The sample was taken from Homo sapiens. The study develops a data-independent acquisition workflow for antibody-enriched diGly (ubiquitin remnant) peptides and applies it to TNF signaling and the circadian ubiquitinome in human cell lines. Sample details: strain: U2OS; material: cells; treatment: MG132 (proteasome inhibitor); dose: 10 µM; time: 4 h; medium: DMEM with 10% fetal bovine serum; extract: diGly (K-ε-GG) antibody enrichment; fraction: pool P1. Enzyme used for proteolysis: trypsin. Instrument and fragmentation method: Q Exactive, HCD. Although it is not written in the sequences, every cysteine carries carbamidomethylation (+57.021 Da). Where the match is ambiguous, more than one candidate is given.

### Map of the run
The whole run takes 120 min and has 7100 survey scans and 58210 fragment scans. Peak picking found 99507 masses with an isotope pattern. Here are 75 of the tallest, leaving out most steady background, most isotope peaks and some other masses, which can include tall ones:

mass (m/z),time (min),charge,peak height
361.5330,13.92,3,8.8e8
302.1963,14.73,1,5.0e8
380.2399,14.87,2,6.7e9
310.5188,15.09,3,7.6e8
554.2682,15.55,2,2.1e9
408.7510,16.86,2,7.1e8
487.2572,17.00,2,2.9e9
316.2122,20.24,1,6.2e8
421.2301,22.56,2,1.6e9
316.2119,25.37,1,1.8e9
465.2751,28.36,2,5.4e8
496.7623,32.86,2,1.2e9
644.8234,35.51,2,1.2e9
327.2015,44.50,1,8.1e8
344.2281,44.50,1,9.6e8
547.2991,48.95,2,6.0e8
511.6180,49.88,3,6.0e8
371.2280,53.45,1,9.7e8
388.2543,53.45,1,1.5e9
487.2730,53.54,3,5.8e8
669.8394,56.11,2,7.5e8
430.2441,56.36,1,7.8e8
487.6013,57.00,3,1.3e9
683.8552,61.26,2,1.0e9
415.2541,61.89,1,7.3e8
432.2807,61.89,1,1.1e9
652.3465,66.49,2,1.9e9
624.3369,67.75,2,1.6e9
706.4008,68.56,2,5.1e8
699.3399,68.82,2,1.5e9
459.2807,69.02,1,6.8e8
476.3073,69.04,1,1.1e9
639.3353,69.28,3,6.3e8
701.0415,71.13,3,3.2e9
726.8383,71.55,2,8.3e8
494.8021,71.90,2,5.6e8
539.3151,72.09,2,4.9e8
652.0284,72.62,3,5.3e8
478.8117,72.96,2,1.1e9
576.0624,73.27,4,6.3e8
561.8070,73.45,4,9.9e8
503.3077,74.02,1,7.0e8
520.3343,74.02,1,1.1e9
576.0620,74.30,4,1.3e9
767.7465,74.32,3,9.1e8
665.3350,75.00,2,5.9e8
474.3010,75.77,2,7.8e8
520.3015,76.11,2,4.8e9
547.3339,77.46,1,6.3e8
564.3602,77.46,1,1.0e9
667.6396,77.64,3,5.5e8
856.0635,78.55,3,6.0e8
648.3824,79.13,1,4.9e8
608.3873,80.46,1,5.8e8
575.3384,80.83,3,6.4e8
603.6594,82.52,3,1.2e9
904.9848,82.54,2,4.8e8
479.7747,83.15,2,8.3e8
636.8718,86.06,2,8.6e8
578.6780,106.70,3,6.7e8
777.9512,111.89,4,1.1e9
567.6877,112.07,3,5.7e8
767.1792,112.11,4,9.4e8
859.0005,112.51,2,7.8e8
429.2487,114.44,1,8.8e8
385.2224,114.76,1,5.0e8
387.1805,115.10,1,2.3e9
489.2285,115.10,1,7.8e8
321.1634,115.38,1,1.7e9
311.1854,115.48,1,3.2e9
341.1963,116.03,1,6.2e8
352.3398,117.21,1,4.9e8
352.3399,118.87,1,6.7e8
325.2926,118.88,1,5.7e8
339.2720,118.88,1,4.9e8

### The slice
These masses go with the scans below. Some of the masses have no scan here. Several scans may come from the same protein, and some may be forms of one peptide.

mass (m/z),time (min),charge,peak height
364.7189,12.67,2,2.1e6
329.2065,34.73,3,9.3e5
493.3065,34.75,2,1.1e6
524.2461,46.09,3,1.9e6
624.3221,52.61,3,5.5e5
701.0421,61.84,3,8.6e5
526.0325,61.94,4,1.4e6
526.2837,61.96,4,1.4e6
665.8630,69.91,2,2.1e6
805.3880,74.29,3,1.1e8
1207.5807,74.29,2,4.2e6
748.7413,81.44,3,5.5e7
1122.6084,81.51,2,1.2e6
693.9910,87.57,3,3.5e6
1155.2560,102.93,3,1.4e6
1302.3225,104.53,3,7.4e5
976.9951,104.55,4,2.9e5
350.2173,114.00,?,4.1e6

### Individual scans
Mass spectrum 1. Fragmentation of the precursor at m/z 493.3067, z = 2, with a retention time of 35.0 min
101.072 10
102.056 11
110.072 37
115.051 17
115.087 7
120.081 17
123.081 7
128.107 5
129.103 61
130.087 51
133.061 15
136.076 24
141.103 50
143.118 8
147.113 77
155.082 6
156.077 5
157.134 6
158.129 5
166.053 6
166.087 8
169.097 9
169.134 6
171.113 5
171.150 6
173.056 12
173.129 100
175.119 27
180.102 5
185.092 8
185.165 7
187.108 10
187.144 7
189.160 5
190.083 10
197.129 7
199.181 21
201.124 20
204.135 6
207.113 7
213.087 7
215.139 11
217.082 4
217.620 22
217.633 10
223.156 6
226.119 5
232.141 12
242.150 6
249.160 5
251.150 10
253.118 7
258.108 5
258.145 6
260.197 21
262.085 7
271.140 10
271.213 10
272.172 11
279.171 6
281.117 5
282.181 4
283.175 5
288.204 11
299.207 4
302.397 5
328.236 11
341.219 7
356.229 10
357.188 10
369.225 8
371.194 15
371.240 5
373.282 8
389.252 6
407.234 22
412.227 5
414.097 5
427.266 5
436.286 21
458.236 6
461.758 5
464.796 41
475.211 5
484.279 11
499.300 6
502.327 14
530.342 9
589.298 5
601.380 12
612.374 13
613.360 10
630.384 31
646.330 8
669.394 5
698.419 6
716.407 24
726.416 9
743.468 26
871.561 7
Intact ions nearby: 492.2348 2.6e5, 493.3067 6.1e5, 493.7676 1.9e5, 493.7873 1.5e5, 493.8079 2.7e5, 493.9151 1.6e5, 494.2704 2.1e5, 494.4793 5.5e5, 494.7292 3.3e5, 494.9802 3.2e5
Ion assignments: 147.113 [y1 +K]; 260.197 [y2 +I]; 373.282 [y3 +L]; 502.327 [y4 +E]; 630.384 [y5 +Q]; 743.468 [y6 +L]; 356.229 [b2 +K[GG]L]; 726.416 [b5 +QEL]; 129.103 [y1-H2O]; 130.087 [y1-NH3]; 612.374 [y5-H2O]; 613.360 [y5-NH3]; 328.236 [a2]; 698.419 [a5]; 371.194 [LQE internal]; 484.279 [LQEL internal]; 101.072 [immonium Q]; 102.056 [immonium E]
Proposed sequence: K[GG]LQELIK
Chance of being right: 95%
Not ruled out: none
Protein: F-BAR domain only protein 2 (FCHO2, Q0JRZ9)

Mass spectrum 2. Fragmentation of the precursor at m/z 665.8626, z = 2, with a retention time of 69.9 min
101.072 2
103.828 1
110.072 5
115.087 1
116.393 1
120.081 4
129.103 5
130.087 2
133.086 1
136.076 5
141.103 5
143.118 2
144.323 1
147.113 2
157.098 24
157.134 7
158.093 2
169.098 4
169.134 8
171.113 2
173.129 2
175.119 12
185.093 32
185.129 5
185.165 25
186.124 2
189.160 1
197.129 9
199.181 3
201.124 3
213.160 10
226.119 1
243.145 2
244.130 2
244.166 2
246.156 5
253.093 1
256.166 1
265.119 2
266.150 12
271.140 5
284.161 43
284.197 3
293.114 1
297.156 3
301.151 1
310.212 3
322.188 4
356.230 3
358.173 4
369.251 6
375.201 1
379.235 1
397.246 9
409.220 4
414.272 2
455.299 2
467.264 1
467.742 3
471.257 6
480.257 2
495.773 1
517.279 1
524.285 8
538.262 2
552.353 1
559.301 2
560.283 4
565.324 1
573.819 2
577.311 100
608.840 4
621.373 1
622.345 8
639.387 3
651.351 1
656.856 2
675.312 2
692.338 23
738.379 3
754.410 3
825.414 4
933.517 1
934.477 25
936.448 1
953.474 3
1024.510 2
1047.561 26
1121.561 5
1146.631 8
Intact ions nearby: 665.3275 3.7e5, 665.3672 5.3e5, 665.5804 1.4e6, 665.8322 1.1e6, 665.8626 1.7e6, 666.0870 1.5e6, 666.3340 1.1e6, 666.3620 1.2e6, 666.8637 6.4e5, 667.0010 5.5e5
Ion assignments: 175.119 [y1 +R]; 322.188 [y2 +F]; 409.220 [y3 +S]; 480.257 [y4 +A]; 577.311 [y5 +P]; 692.338 [y6 +D]; 934.477 [y7 +K[GG]]; 467.742 [y7²⁺]; 1047.561 [y8 +L]; 524.285 [y8²⁺]; 1146.631 [y9 +V]; 573.819 [y9²⁺]; 622.345 [y10²⁺ +P]; 185.093 [b2 +SP]; 284.161 [b3 +V]; 397.246 [b4 +L]; 639.387 [b5 +K[GG]]; 754.410 [b6 +D]; 158.093 [y1-NH3]; 559.301 [y5-H2O]; 560.283 [y5-NH3]; 675.312 [y6-NH3]; 266.150 [b3-H2O]; 379.235 [b4-H2O]; 621.373 [b5-H2O]; 157.098 [a2]; 256.166 [a3]; 369.251 [a4]; 656.856 [parent-H2O²⁺]; 141.103 [PA-CO internal]; 169.098 [PA internal]; 169.134 [PV-CO internal]; 185.165 [VL-CO internal]; 197.129 [PV internal]; 213.160 [VL internal]; 310.212 [PVL internal]; 356.230 [LK[GG] internal]; 358.173 [K[GG]D internal]; 455.299 [VLK[GG] internal]; 471.257 [LK[GG]D internal]; 552.353 [PVLK[GG] internal]; 120.081 [immonium F]
Proposed sequence: SPVLK[GG]DPASFR
Chance of being right: 99%
Not ruled out: none
Protein: Adenine phosphoribosyltransferase (APRT, P07741)

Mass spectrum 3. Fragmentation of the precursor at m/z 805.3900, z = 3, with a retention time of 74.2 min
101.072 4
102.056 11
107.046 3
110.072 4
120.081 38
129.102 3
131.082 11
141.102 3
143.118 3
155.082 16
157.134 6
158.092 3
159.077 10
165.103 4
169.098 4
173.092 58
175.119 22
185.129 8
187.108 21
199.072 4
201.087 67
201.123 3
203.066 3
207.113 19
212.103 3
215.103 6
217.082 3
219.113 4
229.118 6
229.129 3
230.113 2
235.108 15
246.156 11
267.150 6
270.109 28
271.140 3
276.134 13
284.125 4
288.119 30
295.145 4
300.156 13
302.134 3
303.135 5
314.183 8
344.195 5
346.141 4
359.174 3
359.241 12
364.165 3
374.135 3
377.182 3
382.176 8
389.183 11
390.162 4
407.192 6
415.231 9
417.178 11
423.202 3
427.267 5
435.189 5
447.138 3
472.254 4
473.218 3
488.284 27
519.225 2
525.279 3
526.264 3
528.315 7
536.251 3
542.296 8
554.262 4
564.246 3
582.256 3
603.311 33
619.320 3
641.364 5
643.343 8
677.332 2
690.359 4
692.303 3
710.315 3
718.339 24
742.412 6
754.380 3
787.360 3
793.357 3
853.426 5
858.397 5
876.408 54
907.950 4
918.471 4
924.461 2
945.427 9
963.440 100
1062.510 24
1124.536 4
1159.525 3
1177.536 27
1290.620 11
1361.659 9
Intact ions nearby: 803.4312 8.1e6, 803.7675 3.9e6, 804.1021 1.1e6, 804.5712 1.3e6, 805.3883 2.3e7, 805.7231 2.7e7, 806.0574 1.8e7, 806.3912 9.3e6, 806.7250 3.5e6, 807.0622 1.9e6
Ion assignments: 175.119 [y1 +R]; 246.156 [y2 +A]; 359.241 [y3 +I]; 488.284 [y4 +E]; 603.311 [y5 +D]; 718.339 [y6 +D]; 876.408 [y8 +AS]; 963.440 [y9 +S]; 1062.510 [y10 +V]; 1177.536 [y11 +D]; 1290.620 [y12 +L]; 1361.659 [y13 +A]; 201.087 [b2 +AE]; 288.119 [b3 +S]; 435.189 [b4 +F]; 582.256 [b5 +F]; 710.315 [b6 +Q]; 1124.536 [b9 +TK[GG]A]; 619.320 [b10²⁺ +L]; 158.092 [y1-NH3]; 229.129 [y2-NH3]; 787.360 [y7-H2O]; 858.397 [y8-H2O]; 945.427 [y9-H2O]; 473.218 [y9-H2O²⁺]; 1159.525 [y11-H2O]; 907.950 [y16-H2O²⁺]; 270.109 [b3-H2O]; 417.178 [b4-H2O]; 564.246 [b5-H2O]; 692.303 [b6-H2O]; 793.357 [b7-H2O]; 554.262 [b9-NH3²⁺]; 173.092 [a2]; 407.192 [a4]; 131.082 [SA-CO internal]; 157.134 [AL-CO internal]; 159.077 [SA internal]; 169.098 [VS-H2O internal]; 185.129 [AL internal]; 187.108 [VS internal]; 199.072 [ES-H2O internal]; 201.123 [LD-CO internal]; 203.066 [SD internal]; 207.113 [SF-CO internal]; 212.103 [QT-H2O internal]; 215.103 [DV internal]; 217.082 [ES internal]; 229.118 [LD internal]; 230.113 [QT internal]; 235.108 [SF internal]; 267.150 [FF-CO internal]; 276.134 [FQ internal]; 284.125 [DVS-H2O internal]; 295.145 [FF internal]; 300.156 [ALD internal]; 302.134 [DVS internal]; 314.183 [K[GG]A internal]; 344.195 [TK[GG] internal]; 359.174 [FQT-H2O internal]; 364.165 [SFF-H2O internal]; 377.182 [FQT internal]; 382.176 [SFF internal]; 415.231 [TK[GG]A internal]; 423.202 [FFQ internal]; 427.267 [K[GG]AL internal]; 447.138 [SDDE internal]; 472.254 [QTK[GG] internal]; 528.315 [TK[GG]AL internal]; 542.296 [K[GG]ALD internal]; 101.072 [immonium Q]; 102.056 [immonium E]; 120.081 [immonium F]
Proposed sequence: AESFFQTK[GG]ALDVSASDDEIAR
Chance of being right: 99%
Not ruled out: none
Protein: Acylamino-acid-releasing enzyme (APEH, P13798)

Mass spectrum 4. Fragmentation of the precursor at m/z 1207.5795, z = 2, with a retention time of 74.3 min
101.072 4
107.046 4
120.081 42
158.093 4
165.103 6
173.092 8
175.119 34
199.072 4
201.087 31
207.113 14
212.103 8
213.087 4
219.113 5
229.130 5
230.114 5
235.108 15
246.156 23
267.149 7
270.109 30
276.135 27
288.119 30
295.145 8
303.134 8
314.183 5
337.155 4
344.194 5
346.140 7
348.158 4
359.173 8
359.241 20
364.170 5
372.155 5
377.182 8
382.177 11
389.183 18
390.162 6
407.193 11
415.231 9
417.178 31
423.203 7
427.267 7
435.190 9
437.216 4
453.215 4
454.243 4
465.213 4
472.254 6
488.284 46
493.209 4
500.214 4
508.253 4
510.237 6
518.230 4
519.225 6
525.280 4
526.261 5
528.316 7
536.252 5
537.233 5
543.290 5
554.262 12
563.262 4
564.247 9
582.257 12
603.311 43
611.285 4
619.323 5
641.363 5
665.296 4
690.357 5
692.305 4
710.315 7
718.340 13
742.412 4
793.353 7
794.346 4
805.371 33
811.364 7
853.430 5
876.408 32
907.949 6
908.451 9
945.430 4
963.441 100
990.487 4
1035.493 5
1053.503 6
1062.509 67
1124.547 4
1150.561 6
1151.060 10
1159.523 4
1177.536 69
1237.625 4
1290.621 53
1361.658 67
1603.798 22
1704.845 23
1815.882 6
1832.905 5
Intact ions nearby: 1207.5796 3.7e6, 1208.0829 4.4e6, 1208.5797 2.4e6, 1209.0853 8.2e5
Same neutral mass as scan 3, at another charge and at about the same time. Shared peaks include that scan's y5, y6, y8, y9, y10, y11, y12 and y13.
Ion assignments: 175.119 [y1 +R]; 246.156 [y2 +A]; 359.241 [y3 +I]; 488.284 [y4 +E]; 603.311 [y5 +D]; 718.340 [y6 +D]; 805.371 [y7 +S]; 876.408 [y8 +A]; 963.441 [y9 +S]; 1062.509 [y10 +V]; 1177.536 [y11 +D]; 1290.621 [y12 +L]; 1361.658 [y13 +A]; 1603.798 [y14 +K[GG]]; 1704.845 [y15 +T]; 1832.905 [y16 +Q]; 990.487 [y17²⁺ +F]; 201.087 [b2 +AE]; 288.119 [b3 +S]; 435.190 [b4 +F]; 582.257 [b5 +F]; 710.315 [b6 +Q]; 811.364 [b7 +T]; 1053.503 [b8 +K[GG]]; 1124.547 [b9 +A]; 1237.625 [b10 +L]; 158.093 [y1-NH3]; 229.130 [y2-NH3]; 945.430 [y9-H2O]; 1159.523 [y11-H2O]; 1815.882 [y16-NH3]; 907.949 [y16-H2O²⁺]; 908.451 [y16-NH3²⁺]; 270.109 [b3-H2O]; 417.178 [b4-H2O]; 564.247 [b5-H2O]; 692.305 [b6-H2O]; 793.353 [b7-H2O]; 794.346 [b7-NH3]; 1035.493 [b8-H2O]; 173.092 [a2]; 407.193 [a4]; 554.262 [a5]; 207.113 [SF-CO internal]; 212.103 [QT-H2O internal]; 230.114 [QT internal]; 235.108 [SF internal]; 267.149 [FF-CO internal]; 276.135 [FQ internal]; 295.145 [FF internal]; 314.183 [K[GG]A internal]; 344.194 [TK[GG] internal]; 359.173 [FQT-H2O internal]; 377.182 [FQT internal]; 382.177 [SFF internal]; 415.231 [TK[GG]A internal]; 423.203 [FFQ internal]; 427.267 [K[GG]AL internal]; 454.243 [QTK[GG]-H2O internal]; 472.254 [QTK[GG] internal]; 510.237 [SFFQ internal]; 528.316 [TK[GG]AL internal]; 543.290 [QTK[GG]A internal]; 619.323 [FQTK[GG] internal]; 101.072 [immonium Q]; 120.081 [immonium F]
Proposed sequence: AESFFQTK[GG]ALDVSASDDEIAR
Chance of being right: 99%
Not ruled out: none
Protein: Acylamino-acid-releasing enzyme (APEH, P13798)

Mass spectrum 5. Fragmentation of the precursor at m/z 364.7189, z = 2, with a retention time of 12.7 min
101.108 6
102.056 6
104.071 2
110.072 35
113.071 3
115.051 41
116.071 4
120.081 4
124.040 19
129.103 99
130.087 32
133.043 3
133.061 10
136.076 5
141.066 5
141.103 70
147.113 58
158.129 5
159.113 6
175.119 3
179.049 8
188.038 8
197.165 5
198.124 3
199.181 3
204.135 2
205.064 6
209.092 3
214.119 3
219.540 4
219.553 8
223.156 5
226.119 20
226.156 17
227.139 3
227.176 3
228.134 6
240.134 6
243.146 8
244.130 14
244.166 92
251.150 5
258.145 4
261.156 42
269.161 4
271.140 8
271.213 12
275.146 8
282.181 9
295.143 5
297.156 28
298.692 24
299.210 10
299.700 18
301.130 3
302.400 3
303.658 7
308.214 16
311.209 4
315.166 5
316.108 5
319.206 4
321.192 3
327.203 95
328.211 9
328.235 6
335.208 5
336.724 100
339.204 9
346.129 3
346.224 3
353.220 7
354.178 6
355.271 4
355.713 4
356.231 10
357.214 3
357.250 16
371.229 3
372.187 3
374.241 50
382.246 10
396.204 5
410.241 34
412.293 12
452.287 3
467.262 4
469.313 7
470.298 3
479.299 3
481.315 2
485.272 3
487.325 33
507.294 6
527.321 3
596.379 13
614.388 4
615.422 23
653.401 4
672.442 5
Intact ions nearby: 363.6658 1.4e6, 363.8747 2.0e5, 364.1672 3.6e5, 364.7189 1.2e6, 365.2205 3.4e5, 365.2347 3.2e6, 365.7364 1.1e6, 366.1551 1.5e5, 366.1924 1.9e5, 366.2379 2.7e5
Ion assignments: 147.113 [y1 +K]; 244.166 [y2 +P]; 244.130 [b2 +KD]; 357.214 [b3 +L]; 485.272 [b5 +GA]; 129.103 [y1-H2O]; 130.087 [y1-NH3]; 226.156 [y2-H2O]; 227.139 [y2-NH3]; 226.119 [b2-H2O]; 339.204 [b3-H2O]; 467.262 [b5-H2O]; 101.108 [a1]; 355.713 [parent-H2O²⁺]
Proposed sequence: KDLGAPK
Chance of being right: 80%
Not ruled out: something else (confidence 20%)
Protein: Isoform 5 of Immunoglobulin-like and fibronectin type III domain-containing protein 1 (IGFN1, Q86VF2-5), if the peptide is right

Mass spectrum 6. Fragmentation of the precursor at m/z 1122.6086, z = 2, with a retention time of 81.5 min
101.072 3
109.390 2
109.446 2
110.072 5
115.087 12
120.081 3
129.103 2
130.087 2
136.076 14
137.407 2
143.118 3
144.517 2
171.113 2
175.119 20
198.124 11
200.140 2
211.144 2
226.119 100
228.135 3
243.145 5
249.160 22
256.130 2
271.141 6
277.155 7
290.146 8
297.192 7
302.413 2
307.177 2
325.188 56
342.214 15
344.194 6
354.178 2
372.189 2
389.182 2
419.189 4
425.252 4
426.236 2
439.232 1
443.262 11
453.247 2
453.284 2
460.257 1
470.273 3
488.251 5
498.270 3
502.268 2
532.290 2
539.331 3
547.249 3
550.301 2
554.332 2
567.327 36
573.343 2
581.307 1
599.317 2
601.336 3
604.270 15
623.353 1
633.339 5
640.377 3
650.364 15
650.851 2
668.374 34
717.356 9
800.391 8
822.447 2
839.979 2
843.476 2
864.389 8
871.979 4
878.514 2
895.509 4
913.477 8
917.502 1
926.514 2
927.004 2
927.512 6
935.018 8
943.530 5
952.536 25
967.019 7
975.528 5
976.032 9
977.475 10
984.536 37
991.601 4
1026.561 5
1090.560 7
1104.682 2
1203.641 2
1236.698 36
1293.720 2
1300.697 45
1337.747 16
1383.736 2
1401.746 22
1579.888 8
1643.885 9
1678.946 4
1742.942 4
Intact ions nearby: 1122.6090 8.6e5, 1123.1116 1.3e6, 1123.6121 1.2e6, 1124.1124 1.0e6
Ion assignments: 175.119 [y1 +R]; 290.146 [y2 +D]; 419.189 [y3 +E]; 547.249 [y4 +Q]; 604.270 [y5 +G]; 717.356 [y6 +L]; 864.389 [y7 +M[Oxidation]]; 977.475 [y8 +L]; 1090.560 [y9 +L]; 1203.641 [y10 +L]; 1300.697 [y11 +P]; 650.851 [y11²⁺]; 1401.746 [y12 +T]; 1643.885 [y13 +K[GG]]; 822.447 [y13²⁺]; 1742.942 [y14 +V]; 871.979 [y14²⁺]; 984.536 [y16²⁺ +PQ]; 277.155 [b2 +YI]; 502.268 [b4 +PQ]; 601.336 [b5 +V]; 843.476 [b6 +K[GG]]; 800.391 [y7-CH4SO]; 913.477 [y8-CH4SO]; 1026.561 [y9-CH4SO]; 1236.698 [y11-CH4SO]; 1337.747 [y12-CH4SO]; 1383.736 [y12-H2O]; 1579.888 [y13-CH4SO]; 1678.946 [y14-CH4SO]; 839.979 [y14-CH4SO²⁺]; 927.004 [y15-H2O²⁺]; 952.536 [y16-CH4SO²⁺]; 975.528 [y16-H2O²⁺]; 926.514 [b7-H2O]; 249.160 [a2]; 573.343 [a5]; 325.188 [PQV internal]; 425.252 [VK[GG]T-H2O internal]; 443.262 [VK[GG]T internal]; 470.273 [QVK[GG] internal]; 554.332 [K[GG]TPL internal]; 567.327 [PQVK[GG] internal]; 668.374 [PQVK[GG]T internal]; 101.072 [immonium Q]; 136.076 [immonium Y]; 976.032 [y16-H2O²⁺ iso1]
Proposed sequence: YIPQVK[GG]TPLLLM[Oxidation]LGQEDR
Chance of being right: 99%
Not ruled out: none
Protein: Acylamino-acid-releasing enzyme (APEH, P13798)

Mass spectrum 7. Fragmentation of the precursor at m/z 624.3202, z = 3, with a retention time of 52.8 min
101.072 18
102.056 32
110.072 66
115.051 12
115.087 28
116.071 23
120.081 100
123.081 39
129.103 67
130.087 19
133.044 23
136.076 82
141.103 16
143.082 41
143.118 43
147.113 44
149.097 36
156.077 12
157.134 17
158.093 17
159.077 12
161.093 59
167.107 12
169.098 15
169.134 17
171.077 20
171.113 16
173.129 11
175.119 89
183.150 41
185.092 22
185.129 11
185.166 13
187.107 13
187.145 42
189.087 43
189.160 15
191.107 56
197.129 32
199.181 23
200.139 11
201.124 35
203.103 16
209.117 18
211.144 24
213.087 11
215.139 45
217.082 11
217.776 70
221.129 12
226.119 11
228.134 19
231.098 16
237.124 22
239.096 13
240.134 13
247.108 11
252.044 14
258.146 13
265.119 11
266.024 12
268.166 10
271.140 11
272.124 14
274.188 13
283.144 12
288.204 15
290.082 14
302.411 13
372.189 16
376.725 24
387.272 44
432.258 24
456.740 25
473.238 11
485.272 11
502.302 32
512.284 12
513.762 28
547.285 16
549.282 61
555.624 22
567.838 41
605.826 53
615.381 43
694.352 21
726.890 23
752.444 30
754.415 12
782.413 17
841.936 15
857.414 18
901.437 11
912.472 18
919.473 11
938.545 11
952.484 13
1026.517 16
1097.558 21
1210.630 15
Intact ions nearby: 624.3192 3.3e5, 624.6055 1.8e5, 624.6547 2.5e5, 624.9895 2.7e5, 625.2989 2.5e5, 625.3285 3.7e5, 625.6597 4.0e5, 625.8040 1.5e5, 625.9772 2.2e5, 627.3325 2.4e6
Ion assignments: 175.119 [y1 +R]; 274.188 [y2 +V]; 387.272 [y3 +L]; 502.302 [y4 +D]; 615.381 [y5 +L]; 752.444 [y6 +H]; 376.725 [y6²⁺]; 912.472 [y7 +C]; 456.740 [y7²⁺]; 1026.517 [y8 +N]; 513.762 [y8²⁺]; 1097.558 [y9 +A]; 549.282 [y9²⁺]; 1210.630 [y10 +L]; 605.826 [y10²⁺]; 726.890 [y11²⁺ +K[GG]]; 841.936 [y13²⁺ +TE]; 189.087 [b2 +TS]; 158.093 [y1-NH3]; 485.272 [y4-NH3]; 782.413 [y12-H2O²⁺]; 171.077 [b2-H2O]; 272.124 [b3-H2O]; 161.093 [a2]; 473.238 [TEK[GG] internal]; 102.056 [immonium E]; 110.072 [immonium H]; 133.044 [immonium C(cam)]
Proposed sequence: TSTEK[GG]LANCHLDLVR
Chance of being right: 99%
Not ruled out: none
Protein: F-BAR domain only protein 2 (FCHO2, Q0JRZ9)

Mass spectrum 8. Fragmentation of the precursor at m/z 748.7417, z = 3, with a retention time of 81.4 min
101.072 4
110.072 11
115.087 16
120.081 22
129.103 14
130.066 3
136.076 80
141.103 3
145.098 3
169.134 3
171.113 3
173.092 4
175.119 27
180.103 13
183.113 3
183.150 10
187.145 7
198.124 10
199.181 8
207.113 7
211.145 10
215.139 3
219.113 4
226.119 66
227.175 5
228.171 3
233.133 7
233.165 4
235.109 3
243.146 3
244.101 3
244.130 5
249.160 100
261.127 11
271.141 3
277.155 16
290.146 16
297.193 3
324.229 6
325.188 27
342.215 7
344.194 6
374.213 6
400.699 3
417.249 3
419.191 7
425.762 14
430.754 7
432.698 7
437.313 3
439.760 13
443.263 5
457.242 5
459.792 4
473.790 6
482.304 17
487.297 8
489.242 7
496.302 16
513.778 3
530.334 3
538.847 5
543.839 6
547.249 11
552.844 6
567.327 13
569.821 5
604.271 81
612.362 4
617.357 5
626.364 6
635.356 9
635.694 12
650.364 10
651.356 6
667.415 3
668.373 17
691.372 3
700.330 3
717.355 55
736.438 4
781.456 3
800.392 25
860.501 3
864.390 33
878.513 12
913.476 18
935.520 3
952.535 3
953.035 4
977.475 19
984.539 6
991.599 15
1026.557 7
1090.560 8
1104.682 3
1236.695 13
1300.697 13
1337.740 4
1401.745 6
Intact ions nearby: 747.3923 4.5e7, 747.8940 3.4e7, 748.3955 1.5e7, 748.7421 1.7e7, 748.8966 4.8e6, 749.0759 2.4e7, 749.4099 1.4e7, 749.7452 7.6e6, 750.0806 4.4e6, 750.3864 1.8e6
Same neutral mass as scan 6, in a different charge state and at about the same time. Shared peaks include that scan's y5, y6, y7, y8, y9, y11, y12 and y16²⁺.
Ion assignments: 175.119 [y1 +R]; 290.146 [y2 +D]; 419.191 [y3 +E]; 547.249 [y4 +Q]; 604.271 [y5 +G]; 717.355 [y6 +L]; 864.390 [y7 +M[Oxidation]]; 432.698 [y7²⁺]; 977.475 [y8 +L]; 489.242 [y8²⁺]; 1090.560 [y9 +L]; 1300.697 [y11 +PL]; 1401.745 [y12 +T]; 984.539 [y16²⁺]; 277.155 [b2 +YI]; 374.213 [b3 +P]; 700.330 [y6-NH3]; 800.392 [y7-CH4SO]; 400.699 [y7-CH4SO²⁺]; 913.476 [y8-CH4SO]; 457.242 [y8-CH4SO²⁺]; 1236.695 [y11-CH4SO]; 1337.740 [y12-CH4SO]; 952.535 [y16-CH4SO²⁺]; 1026.557 [b17-H2O²⁺]; 249.160 [a2]; 171.113 [LG internal]; 183.150 [IP-CO internal]; 198.124 [PQ-CO internal]; 199.181 [LL-CO internal]; 211.145 [IP internal]; 226.119 [PQ internal]; 227.175 [LL internal]; 233.133 [LM[Oxidation]-CO internal]; 261.127 [LM[Oxidation] internal]; 324.229 [PLL internal]; 325.188 [PQV internal]; 342.215 [VK[GG] internal]; 344.194 [K[GG]T internal]; 437.313 [PLLL internal]; 443.263 [VK[GG]T internal]; 487.297 [LLLM[Oxidation] internal]; 567.327 [PQVK[GG] internal]; 668.373 [PQVK[GG]T internal]; 101.072 [immonium Q]; 136.076 [immonium Y]; 953.035 [y16-CH4SO²⁺ iso1]
Proposed sequence: YIPQVK[GG]TPLLLM[Oxidation]LGQEDR
Chance of being right: 99%
Not ruled out: none
Protein: Acylamino-acid-releasing enzyme (APEH, P13798)

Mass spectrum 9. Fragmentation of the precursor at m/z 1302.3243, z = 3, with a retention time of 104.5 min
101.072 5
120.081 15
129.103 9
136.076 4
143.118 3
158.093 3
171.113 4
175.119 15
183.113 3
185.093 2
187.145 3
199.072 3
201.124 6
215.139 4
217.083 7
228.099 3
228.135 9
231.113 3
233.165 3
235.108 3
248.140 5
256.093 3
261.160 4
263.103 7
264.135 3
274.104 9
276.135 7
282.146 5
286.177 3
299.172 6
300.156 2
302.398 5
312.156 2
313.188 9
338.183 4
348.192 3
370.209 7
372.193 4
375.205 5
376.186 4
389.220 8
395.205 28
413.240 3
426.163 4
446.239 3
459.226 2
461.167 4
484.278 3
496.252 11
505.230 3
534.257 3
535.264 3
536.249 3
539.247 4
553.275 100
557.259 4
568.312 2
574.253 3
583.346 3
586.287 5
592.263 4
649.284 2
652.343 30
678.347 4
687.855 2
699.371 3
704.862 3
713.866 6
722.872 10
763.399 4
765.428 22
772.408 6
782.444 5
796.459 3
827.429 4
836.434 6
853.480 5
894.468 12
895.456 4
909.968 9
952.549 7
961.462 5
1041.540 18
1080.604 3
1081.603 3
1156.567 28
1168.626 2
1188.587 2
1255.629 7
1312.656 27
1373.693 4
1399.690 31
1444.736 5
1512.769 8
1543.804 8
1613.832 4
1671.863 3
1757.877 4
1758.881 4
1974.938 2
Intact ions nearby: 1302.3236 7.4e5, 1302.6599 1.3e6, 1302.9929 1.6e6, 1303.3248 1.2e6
Ion assignments: 175.119 [y1 +R]; 338.183 [y2 +Y]; 395.205 [y3 +G]; 496.252 [y4 +T]; 553.275 [y5 +G]; 652.343 [y6 +V]; 765.428 [y7 +L]; 894.468 [y8 +E]; 1041.540 [y9 +F]; 1156.567 [y10 +D]; 1255.629 [y11 +V]; 1312.656 [y12 +G]; 1399.690 [y13 +S]; 1512.769 [y14 +L]; 1613.832 [y15 +T]; 1757.877 [y17 +GS]; 263.103 [b2 +FD]; 376.186 [b3 +L]; 592.263 [b5 +SE]; 649.284 [b6 +G]; 961.462 [b9 +PSK]; 1373.693 [b13]; 1444.736 [b14 +A]; 722.872 [b14²⁺]; 1543.804 [b15 +V]; 772.408 [b15²⁺]; 1671.863 [b16 +Q]; 836.434 [b16²⁺]; 909.968 [b17²⁺ +F]; 158.093 [y1-NH3]; 535.264 [y5-H2O]; 536.249 [y5-NH3]; 574.253 [b5-H2O]; 678.347 [b13-H2O²⁺]; 713.866 [b14-H2O²⁺]; 763.399 [b15-H2O²⁺]; 827.429 [b16-H2O²⁺]; 1188.587 [b23-NH3²⁺]; 235.108 [a2]; 348.192 [a3]; 143.118 [AV-CO internal]; 171.113 [AV internal]; 183.113 [LS-H2O internal]; 185.093 [PS internal]; 187.145 [TL-CO internal]; 199.072 [SE-H2O internal]; 201.124 [LS internal]; 215.139 [TL internal]; 217.083 [SE internal]; 228.135 [VQ internal]; 233.165 [FL-CO internal]; 248.140 [QF-CO internal]; 256.093 [SEG-H2O internal]; 261.160 [FL internal]; 274.104 [SEG internal]; 276.135 [QF internal]; 282.146 [PTT-H2O internal]; 286.177 [TLA internal]; 299.172 [AVQ internal]; 300.156 [PTT internal]; 313.188 [PSK internal]; 370.209 [GPSK internal]; 375.205 [VQF internal]; 389.220 [QFL internal]; 413.240 [PTTL internal]; 446.239 [AVQF internal]; 484.278 [PTTLA internal]; 505.230 [DFEL internal]; 583.346 [PTTLAV internal]; 101.072 [immonium Q]; 120.081 [immonium F]; 136.076 [immonium Y]; 1758.881 [y17 iso1]
Proposed sequence: FDLSEGPSKPTTLAVQFLSEGSTLSGVDFELVGTGYR
Chance of being right: 99%
Not ruled out: none
Protein: F-BAR domain only protein 2 (FCHO2, Q0JRZ9)

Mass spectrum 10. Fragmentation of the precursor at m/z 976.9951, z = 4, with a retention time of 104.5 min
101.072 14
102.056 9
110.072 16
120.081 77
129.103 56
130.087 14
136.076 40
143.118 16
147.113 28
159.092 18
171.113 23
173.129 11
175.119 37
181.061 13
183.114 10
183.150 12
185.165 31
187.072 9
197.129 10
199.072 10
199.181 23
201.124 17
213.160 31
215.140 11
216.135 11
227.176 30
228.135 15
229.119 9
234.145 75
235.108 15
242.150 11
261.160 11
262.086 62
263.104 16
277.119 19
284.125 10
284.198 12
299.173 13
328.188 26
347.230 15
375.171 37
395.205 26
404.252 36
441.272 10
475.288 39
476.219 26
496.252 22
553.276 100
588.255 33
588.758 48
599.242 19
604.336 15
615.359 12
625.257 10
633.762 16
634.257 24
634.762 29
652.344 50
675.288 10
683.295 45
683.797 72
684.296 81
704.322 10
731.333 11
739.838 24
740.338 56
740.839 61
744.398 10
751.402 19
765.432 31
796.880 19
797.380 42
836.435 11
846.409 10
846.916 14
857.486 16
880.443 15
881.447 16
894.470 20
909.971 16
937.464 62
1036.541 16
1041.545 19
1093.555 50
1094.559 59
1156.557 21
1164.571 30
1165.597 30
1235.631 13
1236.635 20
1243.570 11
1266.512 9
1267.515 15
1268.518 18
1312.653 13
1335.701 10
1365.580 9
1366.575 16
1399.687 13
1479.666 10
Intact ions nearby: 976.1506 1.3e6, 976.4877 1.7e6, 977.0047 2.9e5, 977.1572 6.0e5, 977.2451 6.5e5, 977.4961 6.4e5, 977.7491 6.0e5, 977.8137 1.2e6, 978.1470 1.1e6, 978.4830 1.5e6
The same neutral mass as scan 9, in a different charge state and at about the same time. The peaks in common include scan 9's y5, y6, y7, y8, y9, y10, y12 and y13.
Ion assignments: 175.119 [y1 +R]; 395.205 [y3 +GY]; 496.252 [y4 +T]; 553.276 [y5 +G]; 652.344 [y6 +V]; 765.432 [y7 +L]; 894.470 [y8 +E]; 1041.545 [y9 +F]; 1156.557 [y10 +D]; 1312.653 [y12 +GV]; 1399.687 [y13 +S]; 263.104 [b2 +FD]; 836.435 [b16²⁺]; 909.971 [b17²⁺ +F]; 235.108 [a2]; 284.125 [EGP internal]; 284.198 [LAV internal]; 299.173 [AVQ internal]; 101.072 [immonium Q]; 102.056 [immonium E]; 120.081 [immonium F]; 136.076 [immonium Y]
Proposed sequence: FDLSEGPSKPTTLAVQFLSEGSTLSGVDFELVGTGYR
Chance of being right: 90%
Not ruled out: none
Protein: F-BAR domain only protein 2 (FCHO2, Q0JRZ9)

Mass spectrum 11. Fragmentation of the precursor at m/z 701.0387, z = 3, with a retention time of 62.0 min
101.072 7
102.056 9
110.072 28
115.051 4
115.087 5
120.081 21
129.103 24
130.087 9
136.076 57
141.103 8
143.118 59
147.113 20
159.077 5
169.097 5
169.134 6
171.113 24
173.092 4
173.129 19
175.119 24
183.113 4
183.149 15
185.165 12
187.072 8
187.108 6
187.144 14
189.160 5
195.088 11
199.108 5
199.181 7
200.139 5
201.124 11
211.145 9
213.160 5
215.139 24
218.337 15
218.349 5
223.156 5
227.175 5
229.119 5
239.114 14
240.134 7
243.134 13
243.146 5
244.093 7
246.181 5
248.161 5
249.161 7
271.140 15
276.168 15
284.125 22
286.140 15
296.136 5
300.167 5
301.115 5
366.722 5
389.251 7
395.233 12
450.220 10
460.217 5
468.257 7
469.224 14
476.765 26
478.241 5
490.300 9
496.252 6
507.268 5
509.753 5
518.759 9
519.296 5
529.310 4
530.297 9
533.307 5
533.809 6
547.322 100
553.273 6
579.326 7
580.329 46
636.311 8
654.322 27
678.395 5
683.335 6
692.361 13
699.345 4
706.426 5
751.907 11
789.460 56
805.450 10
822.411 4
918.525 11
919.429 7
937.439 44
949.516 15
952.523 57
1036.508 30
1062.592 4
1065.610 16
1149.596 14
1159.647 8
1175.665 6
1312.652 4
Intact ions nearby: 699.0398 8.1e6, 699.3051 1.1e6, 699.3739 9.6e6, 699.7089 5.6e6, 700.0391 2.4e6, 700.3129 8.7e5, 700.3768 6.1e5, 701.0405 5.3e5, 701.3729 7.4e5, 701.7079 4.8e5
Ion assignments: 175.119 [y1 +R]; 276.168 [y2 +T]; 389.251 [y3 +I]; 490.300 [y4 +T]; 547.322 [y5 +G]; 789.460 [y6 +K[GG]]; 395.233 [y6²⁺]; 952.523 [y7 +Y]; 476.765 [y7²⁺]; 1065.610 [y8 +L]; 533.307 [y8²⁺]; 496.252 [b5]; 553.273 [b6 +G]; 654.322 [b7 +T]; 822.411 [b9 +PA]; 937.439 [b10 +D]; 469.224 [b10²⁺]; 1036.508 [b11 +V]; 518.759 [b11²⁺]; 1149.596 [b12 +L]; 1312.652 [b13 +Y]; 529.310 [y5-H2O]; 530.297 [y5-NH3]; 240.134 [b3-H2O]; 478.241 [b5-H2O]; 636.311 [b7-H2O]; 919.429 [b10-H2O]; 460.217 [b10-H2O²⁺]; 509.753 [b11-H2O²⁺]; 468.257 [a5]; 141.103 [PA-CO internal]; 159.077 [GT internal]; 169.097 [PA internal]; 171.113 [TP-CO internal]; 173.129 [SI-CO internal]; 183.113 [SI-H2O internal]; 185.165 [VL-CO internal]; 187.072 [AD internal]; 187.144 [IT-CO internal]; 195.088 [HG internal]; 199.108 [TP internal]; 201.124 [SI internal]; 213.160 [VL internal]; 215.139 [IT internal]; 239.114 [TH internal]; 284.125 [PAD internal]; 286.140 [ADV internal]; 296.136 [THG internal]; 300.167 [K[GG]G internal]; 519.296 [LYK[GG] internal]; 110.072 [immonium H]; 136.076 [immonium Y]; 533.809 [y8²⁺ iso1]
Proposed sequence: GSITHGTPADVLYK[GG]GTITR
Chance of being right: 99%
Not ruled out: none
Protein: Nuclear receptor corepressor 2 (NCOR2, Q9Y618)

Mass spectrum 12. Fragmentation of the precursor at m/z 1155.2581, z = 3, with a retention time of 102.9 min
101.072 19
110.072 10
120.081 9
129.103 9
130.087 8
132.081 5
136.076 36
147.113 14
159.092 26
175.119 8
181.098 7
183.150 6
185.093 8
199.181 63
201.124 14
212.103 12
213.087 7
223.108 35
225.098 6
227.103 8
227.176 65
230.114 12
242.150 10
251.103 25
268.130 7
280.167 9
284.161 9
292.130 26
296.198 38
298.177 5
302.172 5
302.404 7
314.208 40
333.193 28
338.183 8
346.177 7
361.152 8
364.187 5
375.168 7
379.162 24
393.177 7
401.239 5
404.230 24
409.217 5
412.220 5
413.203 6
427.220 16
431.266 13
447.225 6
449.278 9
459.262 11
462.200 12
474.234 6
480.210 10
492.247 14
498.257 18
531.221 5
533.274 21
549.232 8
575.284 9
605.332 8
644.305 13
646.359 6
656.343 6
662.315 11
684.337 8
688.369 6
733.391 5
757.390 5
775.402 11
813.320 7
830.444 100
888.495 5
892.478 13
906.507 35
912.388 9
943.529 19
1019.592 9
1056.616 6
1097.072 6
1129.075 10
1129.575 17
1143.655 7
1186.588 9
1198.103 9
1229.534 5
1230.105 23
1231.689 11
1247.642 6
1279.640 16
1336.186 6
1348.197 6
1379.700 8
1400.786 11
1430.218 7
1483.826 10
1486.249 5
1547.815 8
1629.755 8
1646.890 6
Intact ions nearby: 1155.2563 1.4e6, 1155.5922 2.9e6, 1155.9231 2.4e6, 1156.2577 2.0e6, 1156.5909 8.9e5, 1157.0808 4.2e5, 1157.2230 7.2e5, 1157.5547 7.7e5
Ion assignments: 147.113 [y1 +K]; 333.193 [y2 +W]; 404.230 [y3 +A]; 533.274 [y4 +E]; 646.359 [y5 +L]; 733.391 [y6 +S]; 830.444 [y7 +P]; 943.529 [y8 +L]; 1056.616 [y9 +L]; 1143.655 [y10 +S]; 1400.786 [y13 +GIS]; 1547.815 [y14 +M[Oxidation]]; 1646.890 [y15 +V]; 892.478 [y16²⁺ +H]; 1129.075 [y20²⁺]; 1186.588 [y21²⁺ +D]; 1230.105 [y22²⁺ +S]; 1279.640 [y23²⁺ +V]; 1336.186 [y24²⁺ +L]; 1379.700 [y25²⁺ +S]; 1430.218 [y26²⁺ +T]; 227.176 [b2 +LL]; 314.208 [b3 +S]; 605.332 [b5 +YQ]; 129.103 [y1-H2O]; 130.087 [y1-NH3]; 1483.826 [y14-CH4SO]; 1097.072 [y20-CH4SO²⁺]; 1198.103 [y22-CH4SO²⁺]; 1247.642 [y23-CH4SO²⁺]; 296.198 [b3-H2O]; 459.262 [b4-H2O]; 688.369 [b6-H2O]; 775.402 [b7-H2O]; 888.495 [b8-H2O]; 199.181 [a2]; 185.093 [PS internal]; 201.124 [LS internal]; 212.103 [QT-H2O internal]; 223.108 [SY-CO internal]; 230.114 [QT internal]; 251.103 [SY internal]; 280.167 [LPS-H2O internal]; 284.161 [TSL-H2O internal]; 292.130 [YQ internal]; 298.177 [LPS internal]; 302.172 [TSL internal]; 346.177 [LSY-H2O internal]; 361.152 [SYQ-H2O internal]; 364.187 [LSY internal]; 375.168 [YQT-H2O internal]; 379.162 [SYQ internal]; 393.177 [YQT internal]; 401.239 [TSLV internal]; 427.220 [PSLE internal]; 480.210 [SYQT internal]; 492.247 [LSYQ internal]; 498.257 [PSLEA internal]; 684.337 [PSLEAW internal]; 101.072 [immonium Q]; 110.072 [immonium H]; 136.076 [immonium Y]; 159.092 [immonium W]; 1129.575 [y20²⁺ iso1]
Proposed sequence: LLSYQTSLVSDGETWHVM[Oxidation]GISSLLPSLEAWK
Chance of being right: 99%
Not ruled out: none
Protein: D-3-phosphoglycerate dehydrogenase (PHGDH, O43175)

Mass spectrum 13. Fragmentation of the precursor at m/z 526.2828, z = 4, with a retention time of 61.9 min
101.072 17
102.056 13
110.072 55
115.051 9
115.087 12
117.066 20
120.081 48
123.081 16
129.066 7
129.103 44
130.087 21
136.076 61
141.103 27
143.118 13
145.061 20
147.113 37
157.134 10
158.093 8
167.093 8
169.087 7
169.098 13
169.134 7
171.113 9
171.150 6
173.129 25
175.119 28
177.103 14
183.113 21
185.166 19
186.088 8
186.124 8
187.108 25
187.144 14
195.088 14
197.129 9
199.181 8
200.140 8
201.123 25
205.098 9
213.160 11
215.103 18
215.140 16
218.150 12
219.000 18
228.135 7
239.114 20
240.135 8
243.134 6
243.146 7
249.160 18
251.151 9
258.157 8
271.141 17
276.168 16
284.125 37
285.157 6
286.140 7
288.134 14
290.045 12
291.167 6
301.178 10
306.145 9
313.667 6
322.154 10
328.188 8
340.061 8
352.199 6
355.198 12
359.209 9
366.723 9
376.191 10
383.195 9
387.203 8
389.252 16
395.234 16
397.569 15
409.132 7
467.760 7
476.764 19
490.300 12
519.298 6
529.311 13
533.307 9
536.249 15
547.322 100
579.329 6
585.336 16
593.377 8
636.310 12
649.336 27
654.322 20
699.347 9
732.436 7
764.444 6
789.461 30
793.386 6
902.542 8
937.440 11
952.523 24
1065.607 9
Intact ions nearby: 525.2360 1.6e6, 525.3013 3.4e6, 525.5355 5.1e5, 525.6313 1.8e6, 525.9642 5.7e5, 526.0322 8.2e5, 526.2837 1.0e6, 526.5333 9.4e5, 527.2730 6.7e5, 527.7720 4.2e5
Ion assignments: 175.119 [y1 +R]; 276.168 [y2 +T]; 389.252 [y3 +I]; 490.300 [y4 +T]; 547.322 [y5 +G]; 789.461 [y6 +K[GG]]; 395.234 [y6²⁺]; 952.523 [y7 +Y]; 476.764 [y7²⁺]; 1065.607 [y8 +L]; 533.307 [y8²⁺]; 145.061 [b2 +GS]; 654.322 [b7]; 376.191 [b8²⁺ +P]; 937.440 [b10 +AD]; 158.093 [y1-NH3]; 258.157 [y2-H2O]; 186.124 [y3-H2O²⁺]; 529.311 [y5-H2O]; 467.760 [y7-H2O²⁺]; 240.135 [b3-H2O]; 636.310 [b7-H2O]; 117.066 [a2]; 284.125 [PAD internal]; 286.140 [ADV internal]; 328.188 [DVL internal]; 352.199 [ITH internal]; 383.195 [PADV internal]; 110.072 [immonium H]; 136.076 [immonium Y]
Proposed sequence: GSITHGTPADVLYK[GG]GTITR as its M+1 isotope
Chance of being right: 99%
Not ruled out: none
Protein: Nuclear receptor corepressor 2 (NCOR2, Q9Y618)

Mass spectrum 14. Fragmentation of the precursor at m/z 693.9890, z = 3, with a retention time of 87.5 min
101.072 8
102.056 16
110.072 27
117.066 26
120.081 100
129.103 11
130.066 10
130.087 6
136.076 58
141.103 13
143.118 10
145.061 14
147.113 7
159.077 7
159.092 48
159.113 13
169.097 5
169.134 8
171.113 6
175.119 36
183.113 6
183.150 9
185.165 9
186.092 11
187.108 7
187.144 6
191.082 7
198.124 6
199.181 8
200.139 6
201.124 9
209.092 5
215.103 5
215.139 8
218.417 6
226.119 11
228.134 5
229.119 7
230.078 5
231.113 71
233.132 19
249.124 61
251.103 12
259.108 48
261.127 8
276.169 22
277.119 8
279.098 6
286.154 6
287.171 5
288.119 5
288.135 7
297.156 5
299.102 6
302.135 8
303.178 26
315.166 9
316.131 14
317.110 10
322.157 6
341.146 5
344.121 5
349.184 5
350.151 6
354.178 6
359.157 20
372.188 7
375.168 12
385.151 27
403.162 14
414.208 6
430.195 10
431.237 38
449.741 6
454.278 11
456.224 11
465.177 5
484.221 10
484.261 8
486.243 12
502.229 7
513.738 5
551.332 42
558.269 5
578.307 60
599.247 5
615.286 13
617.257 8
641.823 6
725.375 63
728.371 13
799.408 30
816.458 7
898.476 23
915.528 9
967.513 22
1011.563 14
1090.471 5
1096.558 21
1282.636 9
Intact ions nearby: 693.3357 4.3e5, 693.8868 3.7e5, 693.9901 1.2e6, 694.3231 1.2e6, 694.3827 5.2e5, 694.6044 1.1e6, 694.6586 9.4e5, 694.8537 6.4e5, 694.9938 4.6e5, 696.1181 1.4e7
Ion assignments: 175.119 [y1 +R]; 303.178 [y2 +Q]; 431.237 [y3 +Q]; 578.307 [y4 +F]; 725.375 [y5 +F]; 967.513 [y6 +K[GG]]; 484.261 [y6²⁺]; 1096.558 [y7 +E]; 1282.636 [y8 +W]; 641.823 [y8²⁺]; 277.119 [b2 +EF]; 286.154 [y2-NH3]; 414.208 [y3-NH3]; 259.108 [b2-H2O]; 316.131 [b3-H2O]; 403.162 [b4-H2O]; 502.229 [b5-H2O]; 617.257 [b6-H2O]; 102.056 [a1]; 249.124 [a2]; 117.066 [GS-CO internal]; 145.061 [GS internal]; 159.113 [SV-CO internal]; 169.097 [SV-H2O internal]; 187.108 [SV internal]; 215.103 [VD internal]; 251.103 [DY-CO internal]; 279.098 [DY internal]; 302.135 [SVD internal]; 322.157 [YW-CO internal]; 350.151 [YW internal]; 354.178 [EK[GG]-H2O internal]; 359.157 [GSVD internal]; 372.188 [EK[GG] internal]; 465.177 [DYW internal]; 558.269 [WEK[GG] internal]; 101.072 [immonium Q]; 120.081 [immonium F]; 136.076 [immonium Y]; 159.092 [immonium W]
Proposed sequence: EFGSVDYWEK[GG]FFQQR
Chance of being right: 99%
Not ruled out: none
Protein: eEF1A lysine and N-terminal methyltransferase (METTL13, Q8N6R0)

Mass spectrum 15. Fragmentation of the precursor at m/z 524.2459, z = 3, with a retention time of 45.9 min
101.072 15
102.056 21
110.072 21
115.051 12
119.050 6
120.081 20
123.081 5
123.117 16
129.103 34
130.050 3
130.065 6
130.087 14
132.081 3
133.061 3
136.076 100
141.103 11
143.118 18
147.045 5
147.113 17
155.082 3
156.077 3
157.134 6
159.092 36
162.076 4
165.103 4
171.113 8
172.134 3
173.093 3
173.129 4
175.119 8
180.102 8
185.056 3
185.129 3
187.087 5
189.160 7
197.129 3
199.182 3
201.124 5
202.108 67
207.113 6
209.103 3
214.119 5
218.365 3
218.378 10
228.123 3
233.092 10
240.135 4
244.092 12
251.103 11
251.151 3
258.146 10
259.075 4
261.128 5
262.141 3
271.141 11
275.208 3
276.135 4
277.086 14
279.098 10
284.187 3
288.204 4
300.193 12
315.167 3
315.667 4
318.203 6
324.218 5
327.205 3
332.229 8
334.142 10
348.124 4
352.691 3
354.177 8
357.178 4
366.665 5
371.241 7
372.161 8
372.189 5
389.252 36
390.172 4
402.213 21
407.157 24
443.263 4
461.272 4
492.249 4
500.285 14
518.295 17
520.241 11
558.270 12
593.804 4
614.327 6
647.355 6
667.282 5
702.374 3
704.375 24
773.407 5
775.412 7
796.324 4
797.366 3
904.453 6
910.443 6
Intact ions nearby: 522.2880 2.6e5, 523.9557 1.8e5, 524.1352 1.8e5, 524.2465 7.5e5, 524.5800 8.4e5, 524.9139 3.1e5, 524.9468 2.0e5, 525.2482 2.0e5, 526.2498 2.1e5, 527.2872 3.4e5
Ion assignments: 147.113 [y1 +K]; 389.252 [y2 +K[GG]]; 518.295 [y3 +E]; 704.375 [y4 +W]; 352.691 [y4²⁺]; 775.412 [y5 +A]; 904.453 [y6 +E]; 279.098 [b2 +YD]; 407.157 [b3 +Q]; 520.241 [b4 +L]; 667.282 [b5 +M[Oxidation]]; 796.324 [b6 +E]; 129.103 [y1-H2O]; 130.087 [y1-NH3]; 371.241 [y2-H2O]; 500.285 [y3-H2O]; 251.103 [a2]; 492.249 [a4]; 348.124 [M[Oxidation]EA internal]; 357.178 [DQL internal]; 372.161 [LM[Oxidation]E-H2O internal]; 390.172 [LM[Oxidation]E internal]; 558.270 [WEK[GG] internal]; 101.072 [immonium Q]; 102.056 [immonium E]; 136.076 [immonium Y]; 159.092 [immonium W]
Proposed sequence: YDQLM[Oxidation]EAWEK[GG]K
Chance of being right: 99%
Not ruled out: none
Protein: Nuclear receptor corepressor 2 (NCOR2, Q9Y618) (or a close relative)

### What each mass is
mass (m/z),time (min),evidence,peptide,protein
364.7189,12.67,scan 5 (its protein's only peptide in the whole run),KDLGAPK (uncertain),"IGFN1, if the peptide is right (rests on one peptide)"
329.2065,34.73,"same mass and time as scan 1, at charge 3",K[GG]LQELIK,FCHO2
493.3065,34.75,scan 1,K[GG]LQELIK,FCHO2
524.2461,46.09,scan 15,YDQLM[Oxidation]EAWEK[GG]K,NCOR2 (or a close relative)
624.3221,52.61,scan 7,TSTEK[GG]LANCHLDLVR,FCHO2
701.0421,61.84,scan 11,GSITHGTPADVLYK[GG]GTITR,NCOR2
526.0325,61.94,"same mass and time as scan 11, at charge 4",GSITHGTPADVLYK[GG]GTITR,NCOR2
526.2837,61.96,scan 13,GSITHGTPADVLYK[GG]GTITR as its M+1 isotope,NCOR2
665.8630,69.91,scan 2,SPVLK[GG]DPASFR,APRT
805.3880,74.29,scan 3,AESFFQTK[GG]ALDVSASDDEIAR,APEH
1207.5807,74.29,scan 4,AESFFQTK[GG]ALDVSASDDEIAR,APEH
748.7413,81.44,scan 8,YIPQVK[GG]TPLLLM[Oxidation]LGQEDR,APEH
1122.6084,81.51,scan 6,YIPQVK[GG]TPLLLM[Oxidation]LGQEDR,APEH
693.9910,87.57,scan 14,EFGSVDYWEK[GG]FFQQR,METTL13
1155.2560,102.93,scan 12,LLSYQTSLVSDGETWHVM[Oxidation]GISSLLPSLEAWK,PHGDH
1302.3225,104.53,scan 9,FDLSEGPSKPTTLAVQFLSEGSTLSGVDFELVGTGYR,FCHO2
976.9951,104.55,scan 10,FDLSEGPSKPTTLAVQFLSEGSTLSGVDFELVGTGYR,FCHO2
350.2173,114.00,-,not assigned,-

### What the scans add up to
- Scans 1, 7, 9 and 10: 3 peptides of F-BAR domain only protein 2 (FCHO2, Q0JRZ9). These scans cover residues 78-99 and 757-793 of its 810 residues.
- Scans 3, 4, 6 and 8: 2 peptides of Acylamino-acid-releasing enzyme (APEH, P13798). These scans cover residues 173-193 and 659-676 of its 732 residues.
- Scans 11, 13 and 15: 2 peptides of Nuclear receptor corepressor 2 (NCOR2, Q9Y618). These scans cover residues 302-312 and 1227-1245 of its 2514 residues. 1 of the peptides could also come from a close relative.